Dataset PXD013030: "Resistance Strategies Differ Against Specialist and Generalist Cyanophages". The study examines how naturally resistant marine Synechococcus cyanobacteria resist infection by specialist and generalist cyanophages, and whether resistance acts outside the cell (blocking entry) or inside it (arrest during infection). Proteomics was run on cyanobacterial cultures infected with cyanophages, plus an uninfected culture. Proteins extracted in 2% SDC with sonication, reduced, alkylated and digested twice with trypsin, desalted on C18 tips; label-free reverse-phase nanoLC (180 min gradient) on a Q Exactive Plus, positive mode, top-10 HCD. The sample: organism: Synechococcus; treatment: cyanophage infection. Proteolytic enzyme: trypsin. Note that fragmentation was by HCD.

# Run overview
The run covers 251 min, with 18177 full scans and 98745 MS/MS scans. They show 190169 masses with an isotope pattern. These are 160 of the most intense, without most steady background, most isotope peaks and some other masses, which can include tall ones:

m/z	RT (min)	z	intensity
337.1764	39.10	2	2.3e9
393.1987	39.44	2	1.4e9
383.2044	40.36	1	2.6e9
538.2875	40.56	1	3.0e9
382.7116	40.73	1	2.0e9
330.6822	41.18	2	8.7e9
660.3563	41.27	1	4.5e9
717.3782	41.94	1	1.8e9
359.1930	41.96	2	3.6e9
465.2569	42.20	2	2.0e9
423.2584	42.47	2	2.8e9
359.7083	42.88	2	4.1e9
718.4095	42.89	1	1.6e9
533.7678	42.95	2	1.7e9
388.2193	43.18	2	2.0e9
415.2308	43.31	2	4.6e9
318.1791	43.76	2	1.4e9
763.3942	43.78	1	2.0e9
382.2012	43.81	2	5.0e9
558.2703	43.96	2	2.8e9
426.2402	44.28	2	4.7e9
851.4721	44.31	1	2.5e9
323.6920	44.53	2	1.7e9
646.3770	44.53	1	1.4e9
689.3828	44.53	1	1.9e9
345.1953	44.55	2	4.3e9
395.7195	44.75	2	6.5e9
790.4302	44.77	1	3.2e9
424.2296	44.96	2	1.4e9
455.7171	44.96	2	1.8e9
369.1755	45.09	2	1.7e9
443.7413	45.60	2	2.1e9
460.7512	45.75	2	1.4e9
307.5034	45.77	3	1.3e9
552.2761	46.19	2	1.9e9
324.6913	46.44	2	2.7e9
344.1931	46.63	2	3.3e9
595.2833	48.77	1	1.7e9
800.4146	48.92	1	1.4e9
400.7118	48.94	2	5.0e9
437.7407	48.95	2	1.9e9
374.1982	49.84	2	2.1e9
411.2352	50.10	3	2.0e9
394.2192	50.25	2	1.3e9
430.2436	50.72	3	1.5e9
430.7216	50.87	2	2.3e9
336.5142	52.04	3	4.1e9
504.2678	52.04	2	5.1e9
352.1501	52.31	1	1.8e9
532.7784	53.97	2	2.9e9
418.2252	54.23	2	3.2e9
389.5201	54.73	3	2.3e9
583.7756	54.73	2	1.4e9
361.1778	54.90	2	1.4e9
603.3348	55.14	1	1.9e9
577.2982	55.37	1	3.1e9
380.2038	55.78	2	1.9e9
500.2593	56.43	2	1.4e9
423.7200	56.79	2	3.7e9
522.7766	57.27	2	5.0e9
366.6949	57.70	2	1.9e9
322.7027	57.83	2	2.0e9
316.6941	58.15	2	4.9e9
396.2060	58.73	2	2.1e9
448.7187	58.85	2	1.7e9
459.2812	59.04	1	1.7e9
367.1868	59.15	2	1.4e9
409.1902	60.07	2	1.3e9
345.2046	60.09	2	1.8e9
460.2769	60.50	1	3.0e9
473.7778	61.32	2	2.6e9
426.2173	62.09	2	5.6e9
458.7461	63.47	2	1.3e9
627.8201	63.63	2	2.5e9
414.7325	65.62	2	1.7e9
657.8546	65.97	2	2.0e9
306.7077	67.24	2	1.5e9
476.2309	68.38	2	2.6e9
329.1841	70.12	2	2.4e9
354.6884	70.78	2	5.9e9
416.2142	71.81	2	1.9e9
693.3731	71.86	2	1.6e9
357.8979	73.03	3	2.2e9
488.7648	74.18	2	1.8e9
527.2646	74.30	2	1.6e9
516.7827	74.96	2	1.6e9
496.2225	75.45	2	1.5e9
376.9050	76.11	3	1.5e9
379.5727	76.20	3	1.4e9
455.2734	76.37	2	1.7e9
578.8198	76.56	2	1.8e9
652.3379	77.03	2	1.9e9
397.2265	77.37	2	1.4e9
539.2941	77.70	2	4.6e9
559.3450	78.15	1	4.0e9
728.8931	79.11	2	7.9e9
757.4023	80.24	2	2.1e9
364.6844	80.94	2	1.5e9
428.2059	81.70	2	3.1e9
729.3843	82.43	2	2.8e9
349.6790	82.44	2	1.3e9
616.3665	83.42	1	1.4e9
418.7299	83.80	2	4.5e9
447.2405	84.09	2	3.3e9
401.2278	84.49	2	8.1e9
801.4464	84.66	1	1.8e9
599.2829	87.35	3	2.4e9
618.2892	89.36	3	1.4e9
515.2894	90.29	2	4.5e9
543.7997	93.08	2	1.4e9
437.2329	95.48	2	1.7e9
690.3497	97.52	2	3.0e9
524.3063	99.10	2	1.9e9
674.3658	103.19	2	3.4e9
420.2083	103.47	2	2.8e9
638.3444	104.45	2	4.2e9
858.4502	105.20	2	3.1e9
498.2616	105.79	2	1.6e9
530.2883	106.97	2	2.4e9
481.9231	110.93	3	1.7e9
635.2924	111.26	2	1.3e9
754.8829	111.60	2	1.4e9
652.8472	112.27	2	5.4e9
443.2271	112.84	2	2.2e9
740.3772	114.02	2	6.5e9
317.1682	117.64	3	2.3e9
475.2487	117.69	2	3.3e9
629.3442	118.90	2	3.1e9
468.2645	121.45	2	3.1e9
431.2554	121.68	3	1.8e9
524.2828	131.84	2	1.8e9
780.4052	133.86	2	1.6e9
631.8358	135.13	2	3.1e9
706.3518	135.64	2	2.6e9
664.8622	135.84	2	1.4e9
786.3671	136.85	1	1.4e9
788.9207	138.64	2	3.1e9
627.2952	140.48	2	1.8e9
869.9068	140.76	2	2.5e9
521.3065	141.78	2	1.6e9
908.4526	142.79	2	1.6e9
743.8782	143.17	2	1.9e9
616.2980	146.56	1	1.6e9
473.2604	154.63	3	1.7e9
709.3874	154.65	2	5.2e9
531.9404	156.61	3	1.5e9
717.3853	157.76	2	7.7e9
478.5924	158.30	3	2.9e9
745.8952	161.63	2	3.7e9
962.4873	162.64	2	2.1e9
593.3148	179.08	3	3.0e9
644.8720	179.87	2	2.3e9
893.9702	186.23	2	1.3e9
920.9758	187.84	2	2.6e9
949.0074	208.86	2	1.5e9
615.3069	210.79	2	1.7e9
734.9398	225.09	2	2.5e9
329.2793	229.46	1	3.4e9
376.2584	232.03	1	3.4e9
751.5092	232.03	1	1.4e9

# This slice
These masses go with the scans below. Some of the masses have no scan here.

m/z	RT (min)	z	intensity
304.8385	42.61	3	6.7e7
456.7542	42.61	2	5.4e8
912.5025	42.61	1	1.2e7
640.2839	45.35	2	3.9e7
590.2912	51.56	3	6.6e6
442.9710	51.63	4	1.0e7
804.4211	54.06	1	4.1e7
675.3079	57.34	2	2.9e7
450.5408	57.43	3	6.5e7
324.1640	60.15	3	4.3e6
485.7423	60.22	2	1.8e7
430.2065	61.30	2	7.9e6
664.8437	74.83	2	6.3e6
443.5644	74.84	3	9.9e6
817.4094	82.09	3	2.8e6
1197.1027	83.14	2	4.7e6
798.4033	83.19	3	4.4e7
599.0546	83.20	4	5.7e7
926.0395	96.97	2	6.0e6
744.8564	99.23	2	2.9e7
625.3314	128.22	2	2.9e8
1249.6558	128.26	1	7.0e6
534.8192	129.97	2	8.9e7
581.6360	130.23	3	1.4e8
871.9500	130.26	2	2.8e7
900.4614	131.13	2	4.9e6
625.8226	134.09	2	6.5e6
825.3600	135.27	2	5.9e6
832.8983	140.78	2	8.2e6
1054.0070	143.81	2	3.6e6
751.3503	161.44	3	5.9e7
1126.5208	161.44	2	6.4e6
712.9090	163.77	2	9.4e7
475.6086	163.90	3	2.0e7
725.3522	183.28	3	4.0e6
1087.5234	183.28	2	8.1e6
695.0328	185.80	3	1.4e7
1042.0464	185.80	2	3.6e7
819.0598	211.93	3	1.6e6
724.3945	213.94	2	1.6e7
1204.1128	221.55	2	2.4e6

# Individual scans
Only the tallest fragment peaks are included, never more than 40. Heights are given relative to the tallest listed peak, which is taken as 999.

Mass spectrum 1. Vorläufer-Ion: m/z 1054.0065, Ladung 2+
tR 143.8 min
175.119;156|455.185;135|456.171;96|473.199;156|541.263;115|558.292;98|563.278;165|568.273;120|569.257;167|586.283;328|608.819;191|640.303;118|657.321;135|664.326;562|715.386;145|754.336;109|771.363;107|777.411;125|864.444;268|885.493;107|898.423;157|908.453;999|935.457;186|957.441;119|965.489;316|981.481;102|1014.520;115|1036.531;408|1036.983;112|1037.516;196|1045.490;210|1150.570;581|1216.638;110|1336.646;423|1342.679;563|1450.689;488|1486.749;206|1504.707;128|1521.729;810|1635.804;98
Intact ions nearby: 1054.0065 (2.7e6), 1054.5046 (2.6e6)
Marked peaks: y5 at 563.278 | y6 +T at 664.326 | y7 +I at 777.411 | y8 +S at 864.444 | y9 +T at 965.489 | y10 +A at 1036.531 | y11 +N at 1150.570 | y12 +W at 1336.646 | y13 +N at 1450.689 | y14 +A at 1521.729 | b5 at 473.199 | b6 +I at 586.283 | b7 +A at 657.321 | b8 +N at 771.363 | b9 +W at 957.441 | y14-NH3 at 1504.707 | b5-H2O at 455.185 | b5-NH3 at 456.171 | b6-H2O at 568.273 | b6-NH3 at 569.257 | b8-NH3 at 754.336 | a6 at 558.292 | prec-NH3++ at 1045.490
Proposed peptide: ADATNIANWNATSITNNSTK (0.99)

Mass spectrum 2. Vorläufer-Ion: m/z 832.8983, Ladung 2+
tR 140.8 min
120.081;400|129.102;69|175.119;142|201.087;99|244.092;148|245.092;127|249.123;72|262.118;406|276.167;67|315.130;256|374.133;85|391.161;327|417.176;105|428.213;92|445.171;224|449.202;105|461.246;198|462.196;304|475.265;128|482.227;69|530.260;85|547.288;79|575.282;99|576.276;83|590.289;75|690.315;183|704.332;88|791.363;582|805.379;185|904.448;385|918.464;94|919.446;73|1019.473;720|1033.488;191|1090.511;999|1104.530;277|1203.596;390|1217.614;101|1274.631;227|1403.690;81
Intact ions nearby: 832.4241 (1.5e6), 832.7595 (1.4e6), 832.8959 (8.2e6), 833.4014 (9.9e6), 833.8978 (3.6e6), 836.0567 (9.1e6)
Marked peaks: y1 +R at 175.119 | y2 +T at 276.167 | y4 +AN at 461.246 | y5 +D at 576.276 | y6 +N at 690.315 | y7 +T at 791.363 | y8 +I at 904.448 | y9 +D at 1019.473 | y10 +A at 1090.511 | y11 +L at 1203.596 | y12 +A at 1274.631 | b2 +FN at 262.118 | b3 +E at 391.161 | b4 +A at 462.196 | b5 +L at 575.282 | b2-NH3 at 245.092 | b3-NH3 at 374.133 | b4-NH3 at 445.171 | a5 at 547.288 | internal-EA at 201.087 | internal-NE at 244.092 | internal-NEA at 315.130 | internal-NEAL at 428.213 | F immonium at 120.081
Proposed peptide: FNEALADITNDANTR (0.99)

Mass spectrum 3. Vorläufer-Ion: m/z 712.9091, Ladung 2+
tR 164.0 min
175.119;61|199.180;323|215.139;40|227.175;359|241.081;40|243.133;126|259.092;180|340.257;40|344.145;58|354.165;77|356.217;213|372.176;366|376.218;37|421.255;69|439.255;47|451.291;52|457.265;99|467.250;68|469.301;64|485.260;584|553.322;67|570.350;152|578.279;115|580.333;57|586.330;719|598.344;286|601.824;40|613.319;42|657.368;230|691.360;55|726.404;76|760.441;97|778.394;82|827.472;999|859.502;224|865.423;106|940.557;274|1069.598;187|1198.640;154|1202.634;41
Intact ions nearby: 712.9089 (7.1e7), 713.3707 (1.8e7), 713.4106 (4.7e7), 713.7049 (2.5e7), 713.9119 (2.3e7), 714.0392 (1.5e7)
Marked peaks: y1 +R at 175.119 | y6 at 586.330 | y7 +A at 657.368 | y9 +LG at 827.472 | y10 +I at 940.557 | y11 +E at 1069.598 | y12 +E at 1198.640 | b2 +LL at 227.175 | b3 +E at 356.217 | b4 +E at 485.260 | b5 +I at 598.344 | b4-H2O at 467.250 | b5-H2O at 580.333 | a2 at 199.180 | a4 at 457.265 | a5 at 570.350 | internal-LE-CO at 215.139 | internal-EE-H2O at 241.081 | internal-LE at 243.133 | internal-EE at 259.092 | internal-LEE-H2O at 354.165 | internal-LEE at 372.176
Proposed peptide: LLEEILGAPAGSVR (0.99)

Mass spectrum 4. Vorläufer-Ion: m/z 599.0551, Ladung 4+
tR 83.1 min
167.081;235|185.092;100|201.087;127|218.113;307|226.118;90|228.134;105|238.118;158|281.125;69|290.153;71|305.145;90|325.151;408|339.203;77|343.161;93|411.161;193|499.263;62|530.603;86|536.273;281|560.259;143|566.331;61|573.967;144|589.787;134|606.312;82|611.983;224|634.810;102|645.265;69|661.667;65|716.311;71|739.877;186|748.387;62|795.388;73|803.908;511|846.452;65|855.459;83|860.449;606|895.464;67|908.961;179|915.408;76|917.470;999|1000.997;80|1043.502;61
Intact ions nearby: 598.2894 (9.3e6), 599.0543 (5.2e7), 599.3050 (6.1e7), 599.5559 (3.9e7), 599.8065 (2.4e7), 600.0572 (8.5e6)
Marked peaks: y2 +AQ at 218.113 | y3 +S at 305.145 | b4 at 411.161 | b7 +PHA at 716.311 | b9 +AQ at 915.408 | b10 +K at 1043.502 | b12++ +PQ at 634.810 | b14++ +PL at 739.877 | b15++ +Q at 803.908 | b15+++ at 536.273 | b16++ +L at 860.449 | b16+++ at 573.967 | b17++ +N at 917.470 | b17+++ at 611.983 | y2-NH3 at 201.087 | b15-NH3++ at 795.388 | b17-NH3++ at 908.961 | b19-NH3++ at 1000.997 | internal-PS-H2O at 167.081 | internal-PS at 185.092 | internal-PQ at 226.118 | internal-LN at 228.134 | internal-QPL at 339.203 | internal-PSAS at 343.161 | internal-PLQLN at 566.331
Proposed peptide: GSEHPHAAQKPQPLQLNPSASAQ (0.99)

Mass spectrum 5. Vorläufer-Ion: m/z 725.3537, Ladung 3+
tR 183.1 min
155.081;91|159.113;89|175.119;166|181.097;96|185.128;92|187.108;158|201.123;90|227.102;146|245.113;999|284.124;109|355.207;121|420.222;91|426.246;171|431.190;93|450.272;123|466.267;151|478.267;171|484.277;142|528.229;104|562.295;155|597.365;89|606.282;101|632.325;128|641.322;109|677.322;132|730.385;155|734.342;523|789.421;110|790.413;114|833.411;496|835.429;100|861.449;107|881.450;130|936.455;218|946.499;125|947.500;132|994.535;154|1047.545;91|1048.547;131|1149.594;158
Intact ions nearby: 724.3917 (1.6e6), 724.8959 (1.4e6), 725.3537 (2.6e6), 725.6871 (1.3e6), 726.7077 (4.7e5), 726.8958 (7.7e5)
Marked peaks: y2 +PE at 245.113 | y5 +GPE at 528.229 | b2 +AL at 185.128 | b9 at 881.450 | b10 +L at 994.535 | b13++ +ADT at 641.322 | y2-H2O at 227.102 | b11-H2O at 1047.545 | b11-NH3 at 1048.547 | b13-H2O++ at 632.325 | internal-GPE at 284.124 | internal-FGPE at 431.190
Proposed peptide: ALNHLSSTGLADTAFFGPEPE (0.90)

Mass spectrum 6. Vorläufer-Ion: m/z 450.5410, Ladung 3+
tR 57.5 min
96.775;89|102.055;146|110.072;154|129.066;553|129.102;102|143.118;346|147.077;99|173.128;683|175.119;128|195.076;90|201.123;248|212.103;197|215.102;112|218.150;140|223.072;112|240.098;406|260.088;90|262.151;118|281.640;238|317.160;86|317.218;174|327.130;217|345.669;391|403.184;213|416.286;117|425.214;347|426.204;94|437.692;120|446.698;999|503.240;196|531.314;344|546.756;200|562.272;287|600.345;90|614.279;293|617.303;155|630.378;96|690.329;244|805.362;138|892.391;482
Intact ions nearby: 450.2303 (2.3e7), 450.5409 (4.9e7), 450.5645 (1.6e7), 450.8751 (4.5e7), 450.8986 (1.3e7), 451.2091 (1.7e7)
Marked peaks: y1 +R at 175.119 | y2 +S at 262.151 | y3 +Y at 425.214 | y4 +H at 562.272 | y4++ at 281.640 | y5++ +A at 317.160 | y6 +G at 690.329 | y6++ at 345.669 | y7 +D at 805.362 | y7++ at 403.184 | y8 +S at 892.391 | y8++ at 446.698 | y9++ +L at 503.240 | y10++ +S at 546.756 | y8-H2O++ at 437.692 | b2-H2O at 240.098 | b3-H2O at 327.130 | a1 at 102.055 | internal-GA at 129.066 | internal-SL-CO at 173.128 | internal-SL at 201.123 | internal-SDG at 260.088 | H immonium at 110.072
Proposed peptide: EQSLSDGAHYSR (0.99)

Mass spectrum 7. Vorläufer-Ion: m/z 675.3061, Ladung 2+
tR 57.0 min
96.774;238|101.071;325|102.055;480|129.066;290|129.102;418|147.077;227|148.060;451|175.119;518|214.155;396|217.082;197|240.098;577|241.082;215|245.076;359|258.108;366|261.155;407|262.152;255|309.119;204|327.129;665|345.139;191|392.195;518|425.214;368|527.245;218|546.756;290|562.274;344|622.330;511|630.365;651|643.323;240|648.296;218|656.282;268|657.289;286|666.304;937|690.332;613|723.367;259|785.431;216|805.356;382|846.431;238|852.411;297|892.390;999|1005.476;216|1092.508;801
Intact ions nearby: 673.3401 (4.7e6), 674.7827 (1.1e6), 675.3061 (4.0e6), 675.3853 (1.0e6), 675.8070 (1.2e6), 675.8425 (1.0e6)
The same neutral mass as scan 6, at another charge and at about the same time. Recurring here: that scan's y1, y2, y3, y4, y6, y7, y8 and y10++.
Marked peaks: y1 +R at 175.119 | y2 +S at 262.152 | y3 +Y at 425.214 | y4 +H at 562.274 | y6 +GA at 690.332 | y7 +D at 805.356 | y8 +S at 892.390 | y9 +L at 1005.476 | y10 +S at 1092.508 | y10++ at 546.756 | b2 +EQ at 258.108 | b3 +S at 345.139 | b2-H2O at 240.098 | b2-NH3 at 241.082 | b3-H2O at 327.129 | b5-H2O at 527.245 | a1 at 102.055 | prec-H2O++ at 666.304 | internal-GA at 129.066 | Q immonium at 101.071
Proposed peptide: EQSLSDGAHYSR (0.99)

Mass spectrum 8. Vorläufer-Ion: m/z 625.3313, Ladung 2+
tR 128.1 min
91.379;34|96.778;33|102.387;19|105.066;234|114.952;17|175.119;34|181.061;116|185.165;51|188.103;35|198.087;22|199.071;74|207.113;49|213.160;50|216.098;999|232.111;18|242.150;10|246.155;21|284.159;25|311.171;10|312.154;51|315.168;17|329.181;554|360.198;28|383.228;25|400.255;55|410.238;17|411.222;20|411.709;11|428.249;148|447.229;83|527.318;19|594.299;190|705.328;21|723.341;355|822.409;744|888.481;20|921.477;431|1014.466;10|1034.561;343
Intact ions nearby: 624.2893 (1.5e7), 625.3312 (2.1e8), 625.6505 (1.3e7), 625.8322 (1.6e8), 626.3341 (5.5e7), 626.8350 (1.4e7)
Marked peaks: y1 +R at 175.119 | y2 +A at 246.155 | y3 +N at 360.198 | y4 +S at 447.229 | y5 +F at 594.299 | y6 +E at 723.341 | y7 +V at 822.409 | y7++ at 411.709 | y8 +V at 921.477 | y9 +L at 1034.561 | b2 +SQ at 216.098 | b3 +L at 329.181 | b4 +V at 428.249 | b5 +V at 527.318 | y6-H2O at 705.328 | b2-H2O at 198.087 | b2-NH3 at 199.071 | b3-H2O at 311.171 | b3-NH3 at 312.154 | b4-H2O at 410.238 | b4-NH3 at 411.222 | a2 at 188.103 | a4 at 400.255 | internal-LV-CO at 185.165 | internal-LV at 213.160 | internal-QL at 242.150
Proposed peptide: SQLVVEFSNAR (0.99)

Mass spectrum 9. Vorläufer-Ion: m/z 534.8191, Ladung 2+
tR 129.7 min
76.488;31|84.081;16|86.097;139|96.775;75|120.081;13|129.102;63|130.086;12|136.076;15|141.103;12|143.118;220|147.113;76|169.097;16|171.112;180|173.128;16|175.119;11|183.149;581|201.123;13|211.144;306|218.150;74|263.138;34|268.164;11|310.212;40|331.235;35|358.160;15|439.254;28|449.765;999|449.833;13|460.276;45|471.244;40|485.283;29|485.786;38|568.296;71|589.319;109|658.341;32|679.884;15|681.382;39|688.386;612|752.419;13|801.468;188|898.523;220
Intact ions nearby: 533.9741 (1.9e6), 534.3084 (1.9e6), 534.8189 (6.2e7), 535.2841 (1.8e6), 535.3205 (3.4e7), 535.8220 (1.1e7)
Marked peaks: y1 +K at 147.113 | y2 +A at 218.150 | y3 +I at 331.235 | y4 +E at 460.276 | y5 +E at 589.319 | y6 +V at 688.386 | y7 +I at 801.468 | y8 +P at 898.523 | y8++ at 449.765 | y9++ +A at 485.283 | b2 +VA at 171.112 | b3 +P at 268.164 | y1-H2O at 129.102 | y1-NH3 at 130.086 | y2-NH3 at 201.123 | a2 at 143.118 | internal-AP-CO at 141.103 | internal-AP at 169.097 | internal-PI-CO at 183.149 | internal-PI at 211.144 | internal-PIV at 310.212 | internal-VEE at 358.160 | internal-PIVE at 439.254 | internal-IVEE at 471.244 | internal-PIVEE at 568.296 | internal-PIVEEI at 681.382 | K-NH3 immonium at 84.081 | L/I immonium at 86.097
Proposed peptide: VAPIVEEIAK (0.99)

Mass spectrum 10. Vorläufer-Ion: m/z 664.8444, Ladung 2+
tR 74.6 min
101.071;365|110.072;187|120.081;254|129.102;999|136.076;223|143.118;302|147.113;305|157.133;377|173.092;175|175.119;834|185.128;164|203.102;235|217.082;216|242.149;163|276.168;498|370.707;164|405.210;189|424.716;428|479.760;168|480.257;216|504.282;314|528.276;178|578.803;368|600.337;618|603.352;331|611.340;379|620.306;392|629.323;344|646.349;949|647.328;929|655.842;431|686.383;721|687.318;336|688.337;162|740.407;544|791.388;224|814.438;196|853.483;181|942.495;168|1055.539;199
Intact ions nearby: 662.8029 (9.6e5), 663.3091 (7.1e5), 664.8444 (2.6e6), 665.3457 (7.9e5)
Marked peaks: y1 +R at 175.119 | y2 +T at 276.168 | y3 +E at 405.210 | y4 +V at 504.282 | y5 +V at 603.352 | y6 +H at 740.407 | y6++ at 370.707 | y7 +L at 853.483 | y9 +SD at 1055.539 | y9++ at 528.276 | y10++ +T at 578.803 | y11++ +T at 629.323 | b2 +AT at 173.092 | prec-H2O++ at 655.842 | H immonium at 110.072
Proposed peptide: ATTSDLHVVETR (0.99)

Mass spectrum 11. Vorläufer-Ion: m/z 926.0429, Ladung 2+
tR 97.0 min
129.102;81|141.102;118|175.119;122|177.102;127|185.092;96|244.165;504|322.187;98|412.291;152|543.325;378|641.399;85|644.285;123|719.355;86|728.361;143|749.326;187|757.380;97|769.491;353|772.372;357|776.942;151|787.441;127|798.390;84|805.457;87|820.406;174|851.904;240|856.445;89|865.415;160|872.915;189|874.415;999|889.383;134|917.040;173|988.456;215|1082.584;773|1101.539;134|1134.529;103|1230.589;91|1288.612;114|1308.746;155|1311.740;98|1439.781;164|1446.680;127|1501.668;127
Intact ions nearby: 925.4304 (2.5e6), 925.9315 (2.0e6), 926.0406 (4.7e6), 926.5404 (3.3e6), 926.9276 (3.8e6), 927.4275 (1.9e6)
Marked peaks: none made
Proposed peptide: no reliable match

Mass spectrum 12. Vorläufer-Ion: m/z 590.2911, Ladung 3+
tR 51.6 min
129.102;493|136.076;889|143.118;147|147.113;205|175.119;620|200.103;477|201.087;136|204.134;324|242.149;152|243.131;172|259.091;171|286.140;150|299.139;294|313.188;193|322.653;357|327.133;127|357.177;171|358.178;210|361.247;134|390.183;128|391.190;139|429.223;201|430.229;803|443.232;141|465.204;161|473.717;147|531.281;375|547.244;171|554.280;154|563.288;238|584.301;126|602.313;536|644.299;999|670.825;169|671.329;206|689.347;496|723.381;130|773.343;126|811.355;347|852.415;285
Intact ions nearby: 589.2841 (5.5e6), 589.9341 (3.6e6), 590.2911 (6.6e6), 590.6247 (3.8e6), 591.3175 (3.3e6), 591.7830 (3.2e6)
Marked peaks: y1 +R at 175.119 | y5 at 547.244 | y6 +P at 644.299 | y6++ at 322.653 | y7 +E at 773.343 | y12++ at 670.825 | b3 +KYH at 429.223 | b9++ at 563.288 | b9-H2O++ at 554.280 | Y immonium at 136.076 | y12++ isotope at 671.329
Proposed peptide: KYHPDINKEPGAEDR (0.90)

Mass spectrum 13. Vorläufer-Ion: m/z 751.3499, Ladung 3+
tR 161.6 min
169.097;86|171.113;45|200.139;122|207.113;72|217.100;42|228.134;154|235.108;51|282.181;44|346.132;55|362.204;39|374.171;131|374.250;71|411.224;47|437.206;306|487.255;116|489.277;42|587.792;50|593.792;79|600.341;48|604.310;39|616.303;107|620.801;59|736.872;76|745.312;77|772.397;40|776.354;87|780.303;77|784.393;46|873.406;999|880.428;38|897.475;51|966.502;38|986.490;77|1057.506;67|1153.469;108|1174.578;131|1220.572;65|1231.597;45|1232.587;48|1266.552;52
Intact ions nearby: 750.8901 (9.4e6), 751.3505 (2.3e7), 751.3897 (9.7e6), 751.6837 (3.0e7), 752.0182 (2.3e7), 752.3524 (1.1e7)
Marked peaks: y3 +ARK at 374.250 | y4 +D at 489.277 | y5 +D at 604.310 | y7 +GD at 776.354 | y8 +P at 873.406 | y8++ at 437.206 | y9 +I at 986.490 | y13++ at 736.872 | y14++ +A at 772.397 | y16++ +SE at 880.428 | b2 +FS at 235.108 | b7 at 780.303 | b10 +PFE at 1153.469 | b11 +L at 1266.552 | b2-H2O at 217.100 | a2 at 207.113 | internal-AP at 169.097 | internal-PFE at 374.171 | internal-PFEL at 487.255 | internal-PFELI at 600.341
Proposed peptide: FSEESEAPFELIPGDDDARK (0.99)

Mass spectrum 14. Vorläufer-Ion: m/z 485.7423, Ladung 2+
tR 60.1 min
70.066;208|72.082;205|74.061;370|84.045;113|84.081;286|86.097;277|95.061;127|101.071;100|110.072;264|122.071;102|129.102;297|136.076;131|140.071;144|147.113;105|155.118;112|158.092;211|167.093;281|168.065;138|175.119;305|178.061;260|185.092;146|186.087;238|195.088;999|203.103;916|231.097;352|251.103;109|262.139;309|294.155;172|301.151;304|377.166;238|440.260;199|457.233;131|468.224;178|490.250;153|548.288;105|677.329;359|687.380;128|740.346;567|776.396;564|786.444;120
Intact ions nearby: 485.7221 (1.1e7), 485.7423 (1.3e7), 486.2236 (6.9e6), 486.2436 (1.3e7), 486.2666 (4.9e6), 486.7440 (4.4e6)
Marked peaks: y1 +R at 175.119 | y4 +EMI at 548.288 | y5 +E at 677.329 | y6 +V at 776.396 | y7++ +H at 457.233 | b2 +GH at 195.088 | b3 +V at 294.155 | y1-NH3 at 158.092 | a2 at 167.093 | V immonium at 72.082 | E-H2O immonium at 84.045 | L/I immonium at 86.097 | H immonium at 110.072
Proposed peptide: GHVEEMIR (0.99)

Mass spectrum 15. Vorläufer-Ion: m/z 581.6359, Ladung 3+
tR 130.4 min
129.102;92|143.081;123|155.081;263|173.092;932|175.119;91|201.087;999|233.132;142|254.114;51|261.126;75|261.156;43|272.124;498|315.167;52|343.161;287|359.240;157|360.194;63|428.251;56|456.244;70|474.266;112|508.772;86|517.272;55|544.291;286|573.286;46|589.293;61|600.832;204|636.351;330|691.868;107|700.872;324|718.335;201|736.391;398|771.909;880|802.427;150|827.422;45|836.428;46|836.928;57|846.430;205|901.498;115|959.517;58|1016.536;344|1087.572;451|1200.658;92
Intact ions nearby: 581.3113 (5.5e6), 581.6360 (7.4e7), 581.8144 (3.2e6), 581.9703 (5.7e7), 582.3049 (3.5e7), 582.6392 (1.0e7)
Marked peaks: y1 +R at 175.119 | y3 +AI at 359.240 | y4 +D at 474.266 | y5 +D at 589.293 | y6 +E at 718.335 | y7 +K at 846.430 | y8 +L at 959.517 | y9 +G at 1016.536 | y9++ at 508.772 | y10 +A at 1087.572 | y10++ at 544.291 | y11 +I at 1200.658 | y11++ at 600.832 | y12++ +A at 636.351 | y13++ +E at 700.872 | y14++ +A at 736.391 | y15++ +A at 771.909 | y16++ +E at 836.428 | b2 +AE at 201.087 | b3 +A at 272.124 | b4 +A at 343.161 | y13-H2O++ at 691.868 | y16-H2O++ at 827.422 | b3-H2O at 254.114 | a2 at 173.092 | a4 at 315.167 | internal-AA at 143.081 | internal-GLKE at 428.251 | y16++ isotope at 836.928
Proposed peptide: AEAAEAIAGLKEDDAIR (0.99)

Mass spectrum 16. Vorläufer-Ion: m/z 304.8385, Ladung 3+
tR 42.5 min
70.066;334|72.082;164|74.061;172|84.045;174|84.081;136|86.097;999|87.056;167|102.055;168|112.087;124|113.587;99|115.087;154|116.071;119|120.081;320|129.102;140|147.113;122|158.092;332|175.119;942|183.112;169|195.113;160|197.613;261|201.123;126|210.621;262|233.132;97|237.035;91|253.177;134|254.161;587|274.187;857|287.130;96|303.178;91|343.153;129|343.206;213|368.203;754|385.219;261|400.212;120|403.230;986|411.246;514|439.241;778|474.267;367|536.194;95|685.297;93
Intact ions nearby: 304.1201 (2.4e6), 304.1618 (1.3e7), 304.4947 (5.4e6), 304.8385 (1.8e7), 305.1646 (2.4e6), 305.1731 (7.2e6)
Marked peaks: y1 +R at 175.119 | y2 +V at 274.187 | y3 +E at 403.230 | y4 +A at 474.267 | b2 +RP at 254.161 | b3 +N at 368.203 | b4 +A at 439.241 | y1-NH3 at 158.092 | y3-H2O at 385.219 | a4 at 411.246 | P immonium at 70.066 | V immonium at 72.082 | E-H2O immonium at 84.045 | N immonium at 87.056 | E immonium at 102.055 | R-NH3 immonium at 112.087
Proposed peptide: RPNAAEVR (0.99)

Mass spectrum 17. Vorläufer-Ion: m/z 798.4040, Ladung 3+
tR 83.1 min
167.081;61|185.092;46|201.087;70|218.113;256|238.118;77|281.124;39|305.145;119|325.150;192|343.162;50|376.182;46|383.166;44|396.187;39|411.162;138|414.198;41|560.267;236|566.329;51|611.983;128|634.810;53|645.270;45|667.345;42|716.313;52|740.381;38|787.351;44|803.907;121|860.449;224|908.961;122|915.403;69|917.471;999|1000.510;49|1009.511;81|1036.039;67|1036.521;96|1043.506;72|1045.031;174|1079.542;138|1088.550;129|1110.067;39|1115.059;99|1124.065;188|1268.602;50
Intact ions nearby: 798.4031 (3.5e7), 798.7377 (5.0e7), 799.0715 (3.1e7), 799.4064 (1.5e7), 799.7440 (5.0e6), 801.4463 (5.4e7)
Same neutral mass as scan 4, in a different charge state and at about the same time. Shared peaks include scan 4's b9, b10, b12++, b15++, b16++, b17++, y2 and y3.
Marked peaks: y2 +AQ at 218.113 | y3 +S at 305.145 | y4 +A at 376.182 | y6 +PS at 560.267 | b4 at 411.162 | b6 +PH at 645.270 | b7 +A at 716.313 | b8 +A at 787.351 | b9 +Q at 915.403 | b10 +K at 1043.506 | b12 +PQ at 1268.602 | b12++ at 634.810 | b15++ +PLQ at 803.907 | b16++ +L at 860.449 | b17++ +N at 917.471 | b19++ +PS at 1009.511 | b20++ +A at 1045.031 | b21++ +S at 1088.550 | b22++ +A at 1124.065 | y2-NH3 at 201.087 | b17-NH3++ at 908.961 | b19-H2O++ at 1000.510 | b20-NH3++ at 1036.521 | b21-H2O++ at 1079.542 | b22-H2O++ at 1115.059 | a4 at 383.166 | internal-PS-H2O at 167.081 | internal-PS at 185.092 | internal-PSAS at 343.162 | internal-PSASA at 414.198 | internal-PLQLN at 566.329
Proposed peptide: GSEHPHAAQKPQPLQLNPSASAQ (0.99)

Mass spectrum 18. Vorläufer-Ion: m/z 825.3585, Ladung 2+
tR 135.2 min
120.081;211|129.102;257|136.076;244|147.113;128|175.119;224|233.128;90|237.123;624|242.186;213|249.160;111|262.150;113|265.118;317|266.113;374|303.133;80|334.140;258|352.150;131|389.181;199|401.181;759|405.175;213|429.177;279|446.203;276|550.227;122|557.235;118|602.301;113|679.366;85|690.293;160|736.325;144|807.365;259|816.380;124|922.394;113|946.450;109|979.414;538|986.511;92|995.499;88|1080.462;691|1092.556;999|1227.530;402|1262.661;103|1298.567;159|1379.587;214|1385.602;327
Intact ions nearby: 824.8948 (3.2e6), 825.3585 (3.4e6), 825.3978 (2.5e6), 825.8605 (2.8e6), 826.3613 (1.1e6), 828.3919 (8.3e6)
Marked peaks: y1 +R at 175.119 | y4 +MED at 550.227 | y6 +SV at 736.325 | y7 +A at 807.365 | y8 +D at 922.394 | y9 +G at 979.414 | y10 +T at 1080.462 | y11 +F at 1227.530 | y12 +A at 1298.567 | y13 +S at 1385.602 | b2 +TY at 265.118 | b3 +S at 352.150 | y3-H2O at 401.181 | b3-H2O at 334.140 | b4-H2O at 405.175 | a2 at 237.123 | F immonium at 120.081 | Y immonium at 136.076
Proposed peptide: TYSAFTGDASVMEDR (0.99)

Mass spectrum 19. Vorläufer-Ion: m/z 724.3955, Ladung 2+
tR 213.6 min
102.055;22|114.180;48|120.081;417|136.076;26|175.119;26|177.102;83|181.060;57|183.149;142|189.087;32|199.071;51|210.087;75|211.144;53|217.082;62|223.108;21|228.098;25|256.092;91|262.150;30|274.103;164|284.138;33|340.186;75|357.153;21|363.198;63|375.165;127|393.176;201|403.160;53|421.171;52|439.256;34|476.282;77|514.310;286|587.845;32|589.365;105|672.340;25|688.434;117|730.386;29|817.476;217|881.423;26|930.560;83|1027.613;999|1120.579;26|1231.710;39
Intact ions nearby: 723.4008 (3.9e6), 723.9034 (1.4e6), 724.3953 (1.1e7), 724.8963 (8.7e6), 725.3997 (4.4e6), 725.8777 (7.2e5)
Marked peaks: y1 +R at 175.119 | y2 +S at 262.150 | y3 +T at 363.198 | y4 +L at 476.282 | y5 +L at 589.365 | y6 +V at 688.434 | y7 +E at 817.476 | y8 +I at 930.560 | y9 +P at 1027.613 | y9++ at 514.310 | y10++ +F at 587.845 | y11 +G at 1231.710 | b2 +ES at 217.082 | b3 +G at 274.103 | b4 +F at 421.171 | b2-H2O at 199.071 | b3-H2O at 256.092 | b4-H2O at 403.160 | a1 at 102.055 | a2 at 189.087 | a4 at 393.176 | internal-PI-CO at 183.149 | internal-PI at 211.144 | internal-PIE at 340.186 | internal-PIEV at 439.256 | F immonium at 120.081
Proposed peptide: ESGFPIEVLLTSR (0.99)

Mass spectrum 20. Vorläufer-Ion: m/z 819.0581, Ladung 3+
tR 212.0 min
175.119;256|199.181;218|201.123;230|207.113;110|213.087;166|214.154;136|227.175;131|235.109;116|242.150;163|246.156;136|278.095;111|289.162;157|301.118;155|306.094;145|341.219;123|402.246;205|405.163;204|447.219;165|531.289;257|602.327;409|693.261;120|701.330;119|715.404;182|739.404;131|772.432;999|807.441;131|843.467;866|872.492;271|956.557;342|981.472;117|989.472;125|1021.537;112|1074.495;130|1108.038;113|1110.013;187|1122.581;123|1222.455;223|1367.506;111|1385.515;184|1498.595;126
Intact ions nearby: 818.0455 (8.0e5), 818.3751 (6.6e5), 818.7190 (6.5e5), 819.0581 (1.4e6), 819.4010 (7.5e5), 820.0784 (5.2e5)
Marked peaks: y1 +R at 175.119 | y2 +A at 246.156 | y7 at 807.441 | y9 +DV at 1021.537 | y10 +T at 1122.581
Proposed peptide: [Carbamidomethyl]-LNQAVESDFSNATDVADYLVAR (0.15) or LNQAVESD[Carbamidomethyl]FSNATDVADYLVAR (0.05) or LNQAVE[Carbamidomethyl]SDFSNATDVADYLVAR (0.05)
Too few site-determining ions to place the modification firmly.

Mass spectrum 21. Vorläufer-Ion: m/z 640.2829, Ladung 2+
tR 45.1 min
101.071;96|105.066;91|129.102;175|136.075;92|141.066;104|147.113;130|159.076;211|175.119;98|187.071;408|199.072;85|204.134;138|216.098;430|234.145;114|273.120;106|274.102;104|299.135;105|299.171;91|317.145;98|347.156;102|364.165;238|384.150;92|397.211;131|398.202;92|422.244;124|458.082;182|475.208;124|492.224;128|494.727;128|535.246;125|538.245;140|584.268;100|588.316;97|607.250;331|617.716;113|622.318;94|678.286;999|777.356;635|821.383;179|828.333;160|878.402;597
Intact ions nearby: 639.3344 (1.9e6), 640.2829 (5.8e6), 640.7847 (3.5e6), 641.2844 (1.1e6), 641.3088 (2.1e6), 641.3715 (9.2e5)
Marked peaks: none made
Proposed peptide: not identified

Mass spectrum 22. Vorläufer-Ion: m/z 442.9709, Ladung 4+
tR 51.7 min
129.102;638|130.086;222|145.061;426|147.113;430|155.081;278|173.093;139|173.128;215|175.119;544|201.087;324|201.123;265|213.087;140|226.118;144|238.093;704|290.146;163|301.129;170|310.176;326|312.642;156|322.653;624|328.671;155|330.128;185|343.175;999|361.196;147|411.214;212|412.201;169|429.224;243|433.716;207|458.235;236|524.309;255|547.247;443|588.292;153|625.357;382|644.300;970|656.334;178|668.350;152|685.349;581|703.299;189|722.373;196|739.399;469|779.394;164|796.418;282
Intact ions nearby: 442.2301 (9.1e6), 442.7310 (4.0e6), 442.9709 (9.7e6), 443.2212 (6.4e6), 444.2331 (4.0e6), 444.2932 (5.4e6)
Same neutral mass as scan 12, in a different charge state and at about the same time. Shared peaks include scan 12's b3, y1, y5, y6 and y6++.
Marked peaks: y1 +R at 175.119 | y2 +D at 290.146 | y5 +GAE at 547.247 | y6 +P at 644.300 | y6++ at 322.653 | b3 +KYH at 429.224 | b3-H2O at 411.214 | b3-NH3 at 412.201 | b5-NH3++ at 312.642 | internal-PGA at 226.118
Proposed peptide: KYHPDINKEPGAEDR (0.90)

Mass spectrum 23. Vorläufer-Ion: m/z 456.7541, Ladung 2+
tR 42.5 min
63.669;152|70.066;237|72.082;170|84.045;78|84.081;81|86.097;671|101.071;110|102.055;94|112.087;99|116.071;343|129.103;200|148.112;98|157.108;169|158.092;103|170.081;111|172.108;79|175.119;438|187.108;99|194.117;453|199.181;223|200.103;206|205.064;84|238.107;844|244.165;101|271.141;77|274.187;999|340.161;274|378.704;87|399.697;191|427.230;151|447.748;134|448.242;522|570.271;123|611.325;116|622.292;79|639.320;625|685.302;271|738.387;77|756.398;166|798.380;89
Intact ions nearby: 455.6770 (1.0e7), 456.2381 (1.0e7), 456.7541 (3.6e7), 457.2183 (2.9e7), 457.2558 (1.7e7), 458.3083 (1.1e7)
Marked peaks: y1 +R at 175.119 | y2 +V at 274.187 | y7 at 756.398 | y7++ at 378.704 | b6 at 639.320 | b7 +V at 738.387 | y1-H2O at 157.108 | y1-NH3 at 158.092 | b6-NH3 at 622.292 | a6 at 611.325 | prec-H2O++ at 447.748 | prec-NH3++ at 448.242 | P immonium at 70.066 | V immonium at 72.082 | E-H2O immonium at 84.045 | E immonium at 102.055 | R-NH3 immonium at 112.087
Proposed peptide: RPNAAEVR (0.45)

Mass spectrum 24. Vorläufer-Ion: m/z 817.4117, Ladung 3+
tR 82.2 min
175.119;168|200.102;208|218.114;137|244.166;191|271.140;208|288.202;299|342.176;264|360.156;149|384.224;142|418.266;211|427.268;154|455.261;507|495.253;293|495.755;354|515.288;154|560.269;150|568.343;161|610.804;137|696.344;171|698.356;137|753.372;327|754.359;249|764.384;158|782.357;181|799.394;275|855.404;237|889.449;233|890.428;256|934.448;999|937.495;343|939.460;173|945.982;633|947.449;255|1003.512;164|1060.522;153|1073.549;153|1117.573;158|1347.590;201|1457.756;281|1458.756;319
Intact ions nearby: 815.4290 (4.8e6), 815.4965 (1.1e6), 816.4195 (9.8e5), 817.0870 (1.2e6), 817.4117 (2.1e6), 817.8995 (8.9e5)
Marked peaks: y2 +AQ at 218.114 | y6 at 560.269 | b17++ at 945.982 | b20++ +PSA at 1073.549 | y2-H2O at 200.102
Proposed peptide: GSEHPH[Carbamidomethyl]AAQKPQPLQLNPSASAQ (0.10) or GSEH[Carbamidomethyl]PHAAQKPQPLQLNPSASAQ (0.10) or GSEHPHAAQK[Carbamidomethyl]PQPLQLNPSASAQ (0.05)
Too few site-determining ions to place the modification firmly.

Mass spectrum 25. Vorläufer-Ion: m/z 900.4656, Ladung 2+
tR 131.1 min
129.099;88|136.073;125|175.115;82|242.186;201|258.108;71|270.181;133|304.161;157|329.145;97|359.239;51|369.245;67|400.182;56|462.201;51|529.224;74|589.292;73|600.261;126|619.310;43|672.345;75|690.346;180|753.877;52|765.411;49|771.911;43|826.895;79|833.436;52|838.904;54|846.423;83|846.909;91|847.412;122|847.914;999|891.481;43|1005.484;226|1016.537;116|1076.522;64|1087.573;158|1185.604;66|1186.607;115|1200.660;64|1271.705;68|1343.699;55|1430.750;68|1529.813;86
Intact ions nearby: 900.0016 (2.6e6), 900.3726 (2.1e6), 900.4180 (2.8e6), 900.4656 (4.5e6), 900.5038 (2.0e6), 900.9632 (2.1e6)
Marked peaks: y3 +AIR at 359.239 | y5 +DD at 589.292 | y7 +KE at 846.423 | y9 +GL at 1016.537 | y10 +A at 1087.573 | y11 +I at 1200.660 | y12 +A at 1271.705 | y15++ +AAE at 771.911 | b2 +[Carbamidomethyl]-AE at 258.108 | b3 +A at 329.145 | b4 +A at 400.182 | b5 +E at 529.224 | b6 +A at 600.261
Proposed peptide: [Carbamidomethyl]-AEAAEAIAGLKEDDAIR (0.35)

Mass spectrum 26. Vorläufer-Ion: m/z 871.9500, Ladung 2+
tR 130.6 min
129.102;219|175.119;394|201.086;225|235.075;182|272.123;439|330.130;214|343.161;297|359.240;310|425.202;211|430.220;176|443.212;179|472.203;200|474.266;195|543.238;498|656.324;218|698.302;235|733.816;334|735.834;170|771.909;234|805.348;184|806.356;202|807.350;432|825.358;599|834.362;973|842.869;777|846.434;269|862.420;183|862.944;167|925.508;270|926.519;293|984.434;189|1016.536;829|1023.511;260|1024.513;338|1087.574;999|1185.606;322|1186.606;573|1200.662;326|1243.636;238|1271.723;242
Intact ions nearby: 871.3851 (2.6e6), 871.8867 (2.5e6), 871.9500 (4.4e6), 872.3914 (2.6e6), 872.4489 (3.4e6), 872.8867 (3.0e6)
The same neutral mass as scan 15, at another charge and at about the same time. Recurring here: scan 15's y1, y3, y4, y7, y9, y10, y11 and y15++.
Marked peaks: y1 +R at 175.119 | y3 +AI at 359.240 | y4 +D at 474.266 | y7 +KED at 846.434 | y9 +GL at 1016.536 | y10 +A at 1087.574 | y11 +I at 1200.662 | y15++ at 771.909 | b2 +AE at 201.086 | b3 +A at 272.123 | b4 +A at 343.161 | b5 +E at 472.203 | b6 +A at 543.238 | b7 +I at 656.324 | prec-H2O++ at 862.944
Proposed peptide: AEAAEAIAGLKEDDAIR (0.99)

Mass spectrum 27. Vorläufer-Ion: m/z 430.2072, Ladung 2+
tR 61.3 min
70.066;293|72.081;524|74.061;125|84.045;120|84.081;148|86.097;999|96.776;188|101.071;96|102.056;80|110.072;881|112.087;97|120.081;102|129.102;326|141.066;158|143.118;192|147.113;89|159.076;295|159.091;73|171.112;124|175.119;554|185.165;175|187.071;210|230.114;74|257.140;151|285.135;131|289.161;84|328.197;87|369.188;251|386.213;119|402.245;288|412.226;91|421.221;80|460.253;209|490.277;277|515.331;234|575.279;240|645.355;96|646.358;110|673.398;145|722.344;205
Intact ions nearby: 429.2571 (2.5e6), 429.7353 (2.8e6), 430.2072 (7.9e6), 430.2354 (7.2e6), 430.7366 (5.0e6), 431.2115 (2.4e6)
Marked peaks: y1 +R at 175.119 | y4 +GLD at 460.253 | y5 +D at 575.279 | y6 +F at 722.344 | b2 +HF at 285.135 | a2 at 257.140 | L/I immonium at 86.097 | H immonium at 110.072 | R-NH3 immonium at 112.087 | F immonium at 120.081
Proposed peptide: HFDGLDR (0.75)

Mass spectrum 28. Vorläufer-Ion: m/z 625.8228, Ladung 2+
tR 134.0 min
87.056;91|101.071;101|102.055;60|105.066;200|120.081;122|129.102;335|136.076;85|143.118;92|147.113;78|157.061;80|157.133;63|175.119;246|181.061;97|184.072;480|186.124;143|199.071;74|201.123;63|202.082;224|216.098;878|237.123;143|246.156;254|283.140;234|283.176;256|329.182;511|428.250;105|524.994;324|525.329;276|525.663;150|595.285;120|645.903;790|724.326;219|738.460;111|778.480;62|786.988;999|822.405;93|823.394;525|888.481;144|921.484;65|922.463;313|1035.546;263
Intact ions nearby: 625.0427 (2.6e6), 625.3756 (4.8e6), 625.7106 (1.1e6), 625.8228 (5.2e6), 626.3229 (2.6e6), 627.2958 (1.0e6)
Relative to scan 8, this peptide measures about 0.98 Da heavier. The peaks in common include scan 8's b2, b3, b4, y1 and y2. Moved by the same mass: that scan's y5 to 595.285, y6 to 724.326, y7 to 823.394, y8 to 922.463, y9 to 1035.546.
Marked peaks: y1 +R at 175.119 | y2 +A at 246.156 | y5 +FSN[Deamidated] at 595.285 | y6 +E at 724.326 | y7 +V at 823.394 | y8 +V at 922.463 | y9 +L at 1035.546 | b2 +SQ at 216.098 | b3 +L at 329.182 | b4 +V at 428.250 | b2-NH3 at 199.071 | Q immonium at 101.071 | E immonium at 102.055 | F immonium at 120.081
Proposed peptide: SQLVVEFSN[Deamidated]AR (0.95)

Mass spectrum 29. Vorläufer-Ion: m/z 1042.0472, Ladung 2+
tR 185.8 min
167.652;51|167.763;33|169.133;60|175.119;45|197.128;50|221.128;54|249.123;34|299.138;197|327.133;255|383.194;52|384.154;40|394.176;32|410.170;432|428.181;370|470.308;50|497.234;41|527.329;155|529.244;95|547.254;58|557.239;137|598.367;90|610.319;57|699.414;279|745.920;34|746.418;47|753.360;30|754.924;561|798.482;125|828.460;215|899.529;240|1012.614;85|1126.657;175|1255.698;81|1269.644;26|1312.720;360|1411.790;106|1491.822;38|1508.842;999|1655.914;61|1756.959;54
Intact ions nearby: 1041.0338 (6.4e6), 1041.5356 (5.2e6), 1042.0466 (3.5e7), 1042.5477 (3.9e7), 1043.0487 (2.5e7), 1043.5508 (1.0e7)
Marked peaks: y1 +R at 175.119 | y4 +PVV at 470.308 | y5 +G at 527.329 | y6 +A at 598.367 | y7 +T at 699.414 | y8 +V at 798.482 | y9 +T at 899.529 | y10 +L at 1012.614 | y11 +N at 1126.657 | y12 +E at 1255.698 | y13 +G at 1312.720 | y14 +V at 1411.790 | y15 +P at 1508.842 | y15++ at 754.924 | y16 +F at 1655.914 | y16++ at 828.460 | y17 +T at 1756.959 | b2 +YY at 327.133 | b3 +T at 428.181 | y15-NH3 at 1491.822 | y15-H2O++ at 745.920 | y15-NH3++ at 746.418 | b3-H2O at 410.170 | b4-H2O at 557.239 | b6-H2O at 753.360 | a2 at 299.138 | internal-PV-CO at 169.133 | internal-PV at 197.128 | internal-TF-CO at 221.128 | internal-TF at 249.123 | internal-PVGE at 383.194 | internal-PVGEN at 497.234 | internal-PVGENL at 610.319
Proposed peptide: YYTFPVGENLTVTAGPVVR (0.99)

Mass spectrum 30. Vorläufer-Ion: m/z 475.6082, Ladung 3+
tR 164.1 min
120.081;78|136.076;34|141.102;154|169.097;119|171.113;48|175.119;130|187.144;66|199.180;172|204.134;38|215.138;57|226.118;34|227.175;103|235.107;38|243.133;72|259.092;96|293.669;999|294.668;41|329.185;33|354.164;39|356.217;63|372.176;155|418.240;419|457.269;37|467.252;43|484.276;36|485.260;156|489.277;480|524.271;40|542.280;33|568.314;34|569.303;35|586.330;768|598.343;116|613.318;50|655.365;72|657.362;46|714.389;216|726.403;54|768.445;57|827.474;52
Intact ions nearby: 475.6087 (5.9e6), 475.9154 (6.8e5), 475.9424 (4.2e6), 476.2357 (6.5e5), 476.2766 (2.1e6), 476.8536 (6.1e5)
Same neutral mass as scan 3, at another charge and at about the same time. Recurring here: scan 3's b2, b3, b4, b5, y1, y6, y7 and y9.
Marked peaks: y1 +R at 175.119 | y4 +GSV at 418.240 | y5 +A at 489.277 | y6 +P at 586.330 | y6++ at 293.669 | y7 +A at 657.362 | y7++ at 329.185 | y8 +G at 714.389 | y9 +L at 827.474 | b2 +LL at 227.175 | b3 +E at 356.217 | b4 +E at 485.260 | b5 +I at 598.343 | b7 +LG at 768.445 | y6-H2O at 568.314 | y6-NH3 at 569.303 | b4-H2O at 467.252 | a2 at 199.180 | internal-AP-CO at 141.102 | internal-AP at 169.097 | internal-LG at 171.113 | internal-LE-CO at 215.138 | internal-GAP at 226.118 | internal-LE at 243.133 | internal-EE at 259.092 | internal-LEE-H2O at 354.164 | internal-LEE at 372.176
Proposed peptide: LLEEILGAPAGSVR (0.99)

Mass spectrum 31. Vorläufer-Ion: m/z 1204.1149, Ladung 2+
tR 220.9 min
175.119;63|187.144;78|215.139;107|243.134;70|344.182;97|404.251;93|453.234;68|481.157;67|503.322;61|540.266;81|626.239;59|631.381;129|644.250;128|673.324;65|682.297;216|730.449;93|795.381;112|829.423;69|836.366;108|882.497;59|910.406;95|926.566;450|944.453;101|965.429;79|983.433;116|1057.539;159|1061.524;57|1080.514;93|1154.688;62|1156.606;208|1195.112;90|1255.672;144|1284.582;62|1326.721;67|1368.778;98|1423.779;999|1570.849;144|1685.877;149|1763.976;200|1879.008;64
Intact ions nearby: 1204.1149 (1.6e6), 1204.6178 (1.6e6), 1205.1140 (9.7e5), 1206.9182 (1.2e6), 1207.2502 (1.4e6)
Marked peaks: y1 +R at 175.119 | y7 at 829.423 | y8 +D at 944.453 | y9 +L at 1057.539 | y10 +V at 1156.606 | y11 +V at 1255.672 | y12 +L at 1368.778 | y16 at 1763.976 | y16++ at 882.497 | y17 +D at 1879.008 | b6 at 644.250 | b6-H2O at 626.239 | prec-H2O++ at 1195.112
Proposed peptide: QGDEVDPGQLLVVLDQAQQQAR (0.90)
Likely also present: ELLDSYDFPGDDIPVVQVSGLK [z=2] - b2 at 243.134 | y4 at 404.251 | y5 at 503.322 | y6 at 631.381 | y7 at 730.449 | b7 at 836.366 | y9 at 926.566 | b8 at 983.433 | y13 at 1326.721 | y14 at 1423.779 | y15 at 1570.849 | y16 at 1685.877

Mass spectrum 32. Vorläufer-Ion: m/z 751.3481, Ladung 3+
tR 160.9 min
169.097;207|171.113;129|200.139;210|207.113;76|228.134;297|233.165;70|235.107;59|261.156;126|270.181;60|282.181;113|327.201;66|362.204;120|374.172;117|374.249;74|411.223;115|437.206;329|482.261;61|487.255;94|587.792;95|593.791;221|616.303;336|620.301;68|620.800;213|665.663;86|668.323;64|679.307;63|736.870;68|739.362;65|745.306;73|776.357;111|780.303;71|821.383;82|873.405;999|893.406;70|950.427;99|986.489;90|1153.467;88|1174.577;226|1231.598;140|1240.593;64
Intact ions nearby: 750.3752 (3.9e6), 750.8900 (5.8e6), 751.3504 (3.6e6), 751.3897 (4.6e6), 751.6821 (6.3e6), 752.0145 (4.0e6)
The same precursor as scan 13. Recurring here: that scan's b7, b10, y3, y7, y8, y8++, y9 and y13++.
Marked peaks: y3 +ARK at 374.249 | y7 at 776.357 | y8 +P at 873.405 | y8++ at 437.206 | y9 +I at 986.489 | y13++ at 736.870 | b2 +FS at 235.107 | b7 at 780.303 | b10 +PFE at 1153.467 | a2 at 207.113 | internal-PFE at 374.172 | internal-PFEL at 487.255
Proposed peptide: FSEESEAPFELIPGDDDARK (0.90)

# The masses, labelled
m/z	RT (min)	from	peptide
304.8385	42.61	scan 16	RPNAAEVR
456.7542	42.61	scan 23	RPNAAEVR (only a guess)
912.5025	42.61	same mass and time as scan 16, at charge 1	RPNAAEVR
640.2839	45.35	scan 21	not assigned
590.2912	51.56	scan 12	KYHPDINKEPGAEDR
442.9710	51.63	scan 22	KYHPDINKEPGAEDR
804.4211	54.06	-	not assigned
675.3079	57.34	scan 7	EQSLSDGAHYSR
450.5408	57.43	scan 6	EQSLSDGAHYSR
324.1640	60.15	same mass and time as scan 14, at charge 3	GHVEEMIR
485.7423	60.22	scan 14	GHVEEMIR
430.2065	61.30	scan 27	HFDGLDR (uncertain)
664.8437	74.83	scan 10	ATTSDLHVVETR
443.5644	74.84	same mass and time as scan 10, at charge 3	ATTSDLHVVETR
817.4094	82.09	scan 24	GSEHPH[Carbamidomethyl]AAQKPQPLQLNPSASAQ (only a guess)
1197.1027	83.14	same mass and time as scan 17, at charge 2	GSEHPHAAQKPQPLQLNPSASAQ
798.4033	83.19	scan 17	GSEHPHAAQKPQPLQLNPSASAQ
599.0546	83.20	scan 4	GSEHPHAAQKPQPLQLNPSASAQ
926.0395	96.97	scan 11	not assigned
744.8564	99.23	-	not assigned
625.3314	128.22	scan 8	SQLVVEFSNAR
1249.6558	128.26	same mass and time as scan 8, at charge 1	SQLVVEFSNAR
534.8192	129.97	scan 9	VAPIVEEIAK
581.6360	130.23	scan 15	AEAAEAIAGLKEDDAIR
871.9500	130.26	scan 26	AEAAEAIAGLKEDDAIR
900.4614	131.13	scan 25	[Carbamidomethyl]-AEAAEAIAGLKEDDAIR (only a guess)
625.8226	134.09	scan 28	SQLVVEFSN[Deamidated]AR
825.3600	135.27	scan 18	TYSAFTGDASVMEDR
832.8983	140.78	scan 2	FNEALADITNDANTR
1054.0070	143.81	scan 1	ADATNIANWNATSITNNSTK
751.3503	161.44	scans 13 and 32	FSEESEAPFELIPGDDDARK
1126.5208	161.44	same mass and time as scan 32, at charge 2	FSEESEAPFELIPGDDDARK
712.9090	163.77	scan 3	LLEEILGAPAGSVR
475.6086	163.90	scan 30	LLEEILGAPAGSVR
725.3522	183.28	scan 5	ALNHLSSTGLADTAFFGPEPE
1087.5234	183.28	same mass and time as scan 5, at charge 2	ALNHLSSTGLADTAFFGPEPE
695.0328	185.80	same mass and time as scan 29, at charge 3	YYTFPVGENLTVTAGPVVR
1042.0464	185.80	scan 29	YYTFPVGENLTVTAGPVVR
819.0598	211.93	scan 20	[Carbamidomethyl]-LNQAVESDFSNATDVADYLVAR (only a guess)
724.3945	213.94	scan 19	ESGFPIEVLLTSR
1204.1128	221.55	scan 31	QGDEVDPGQLLVVLDQAQQQAR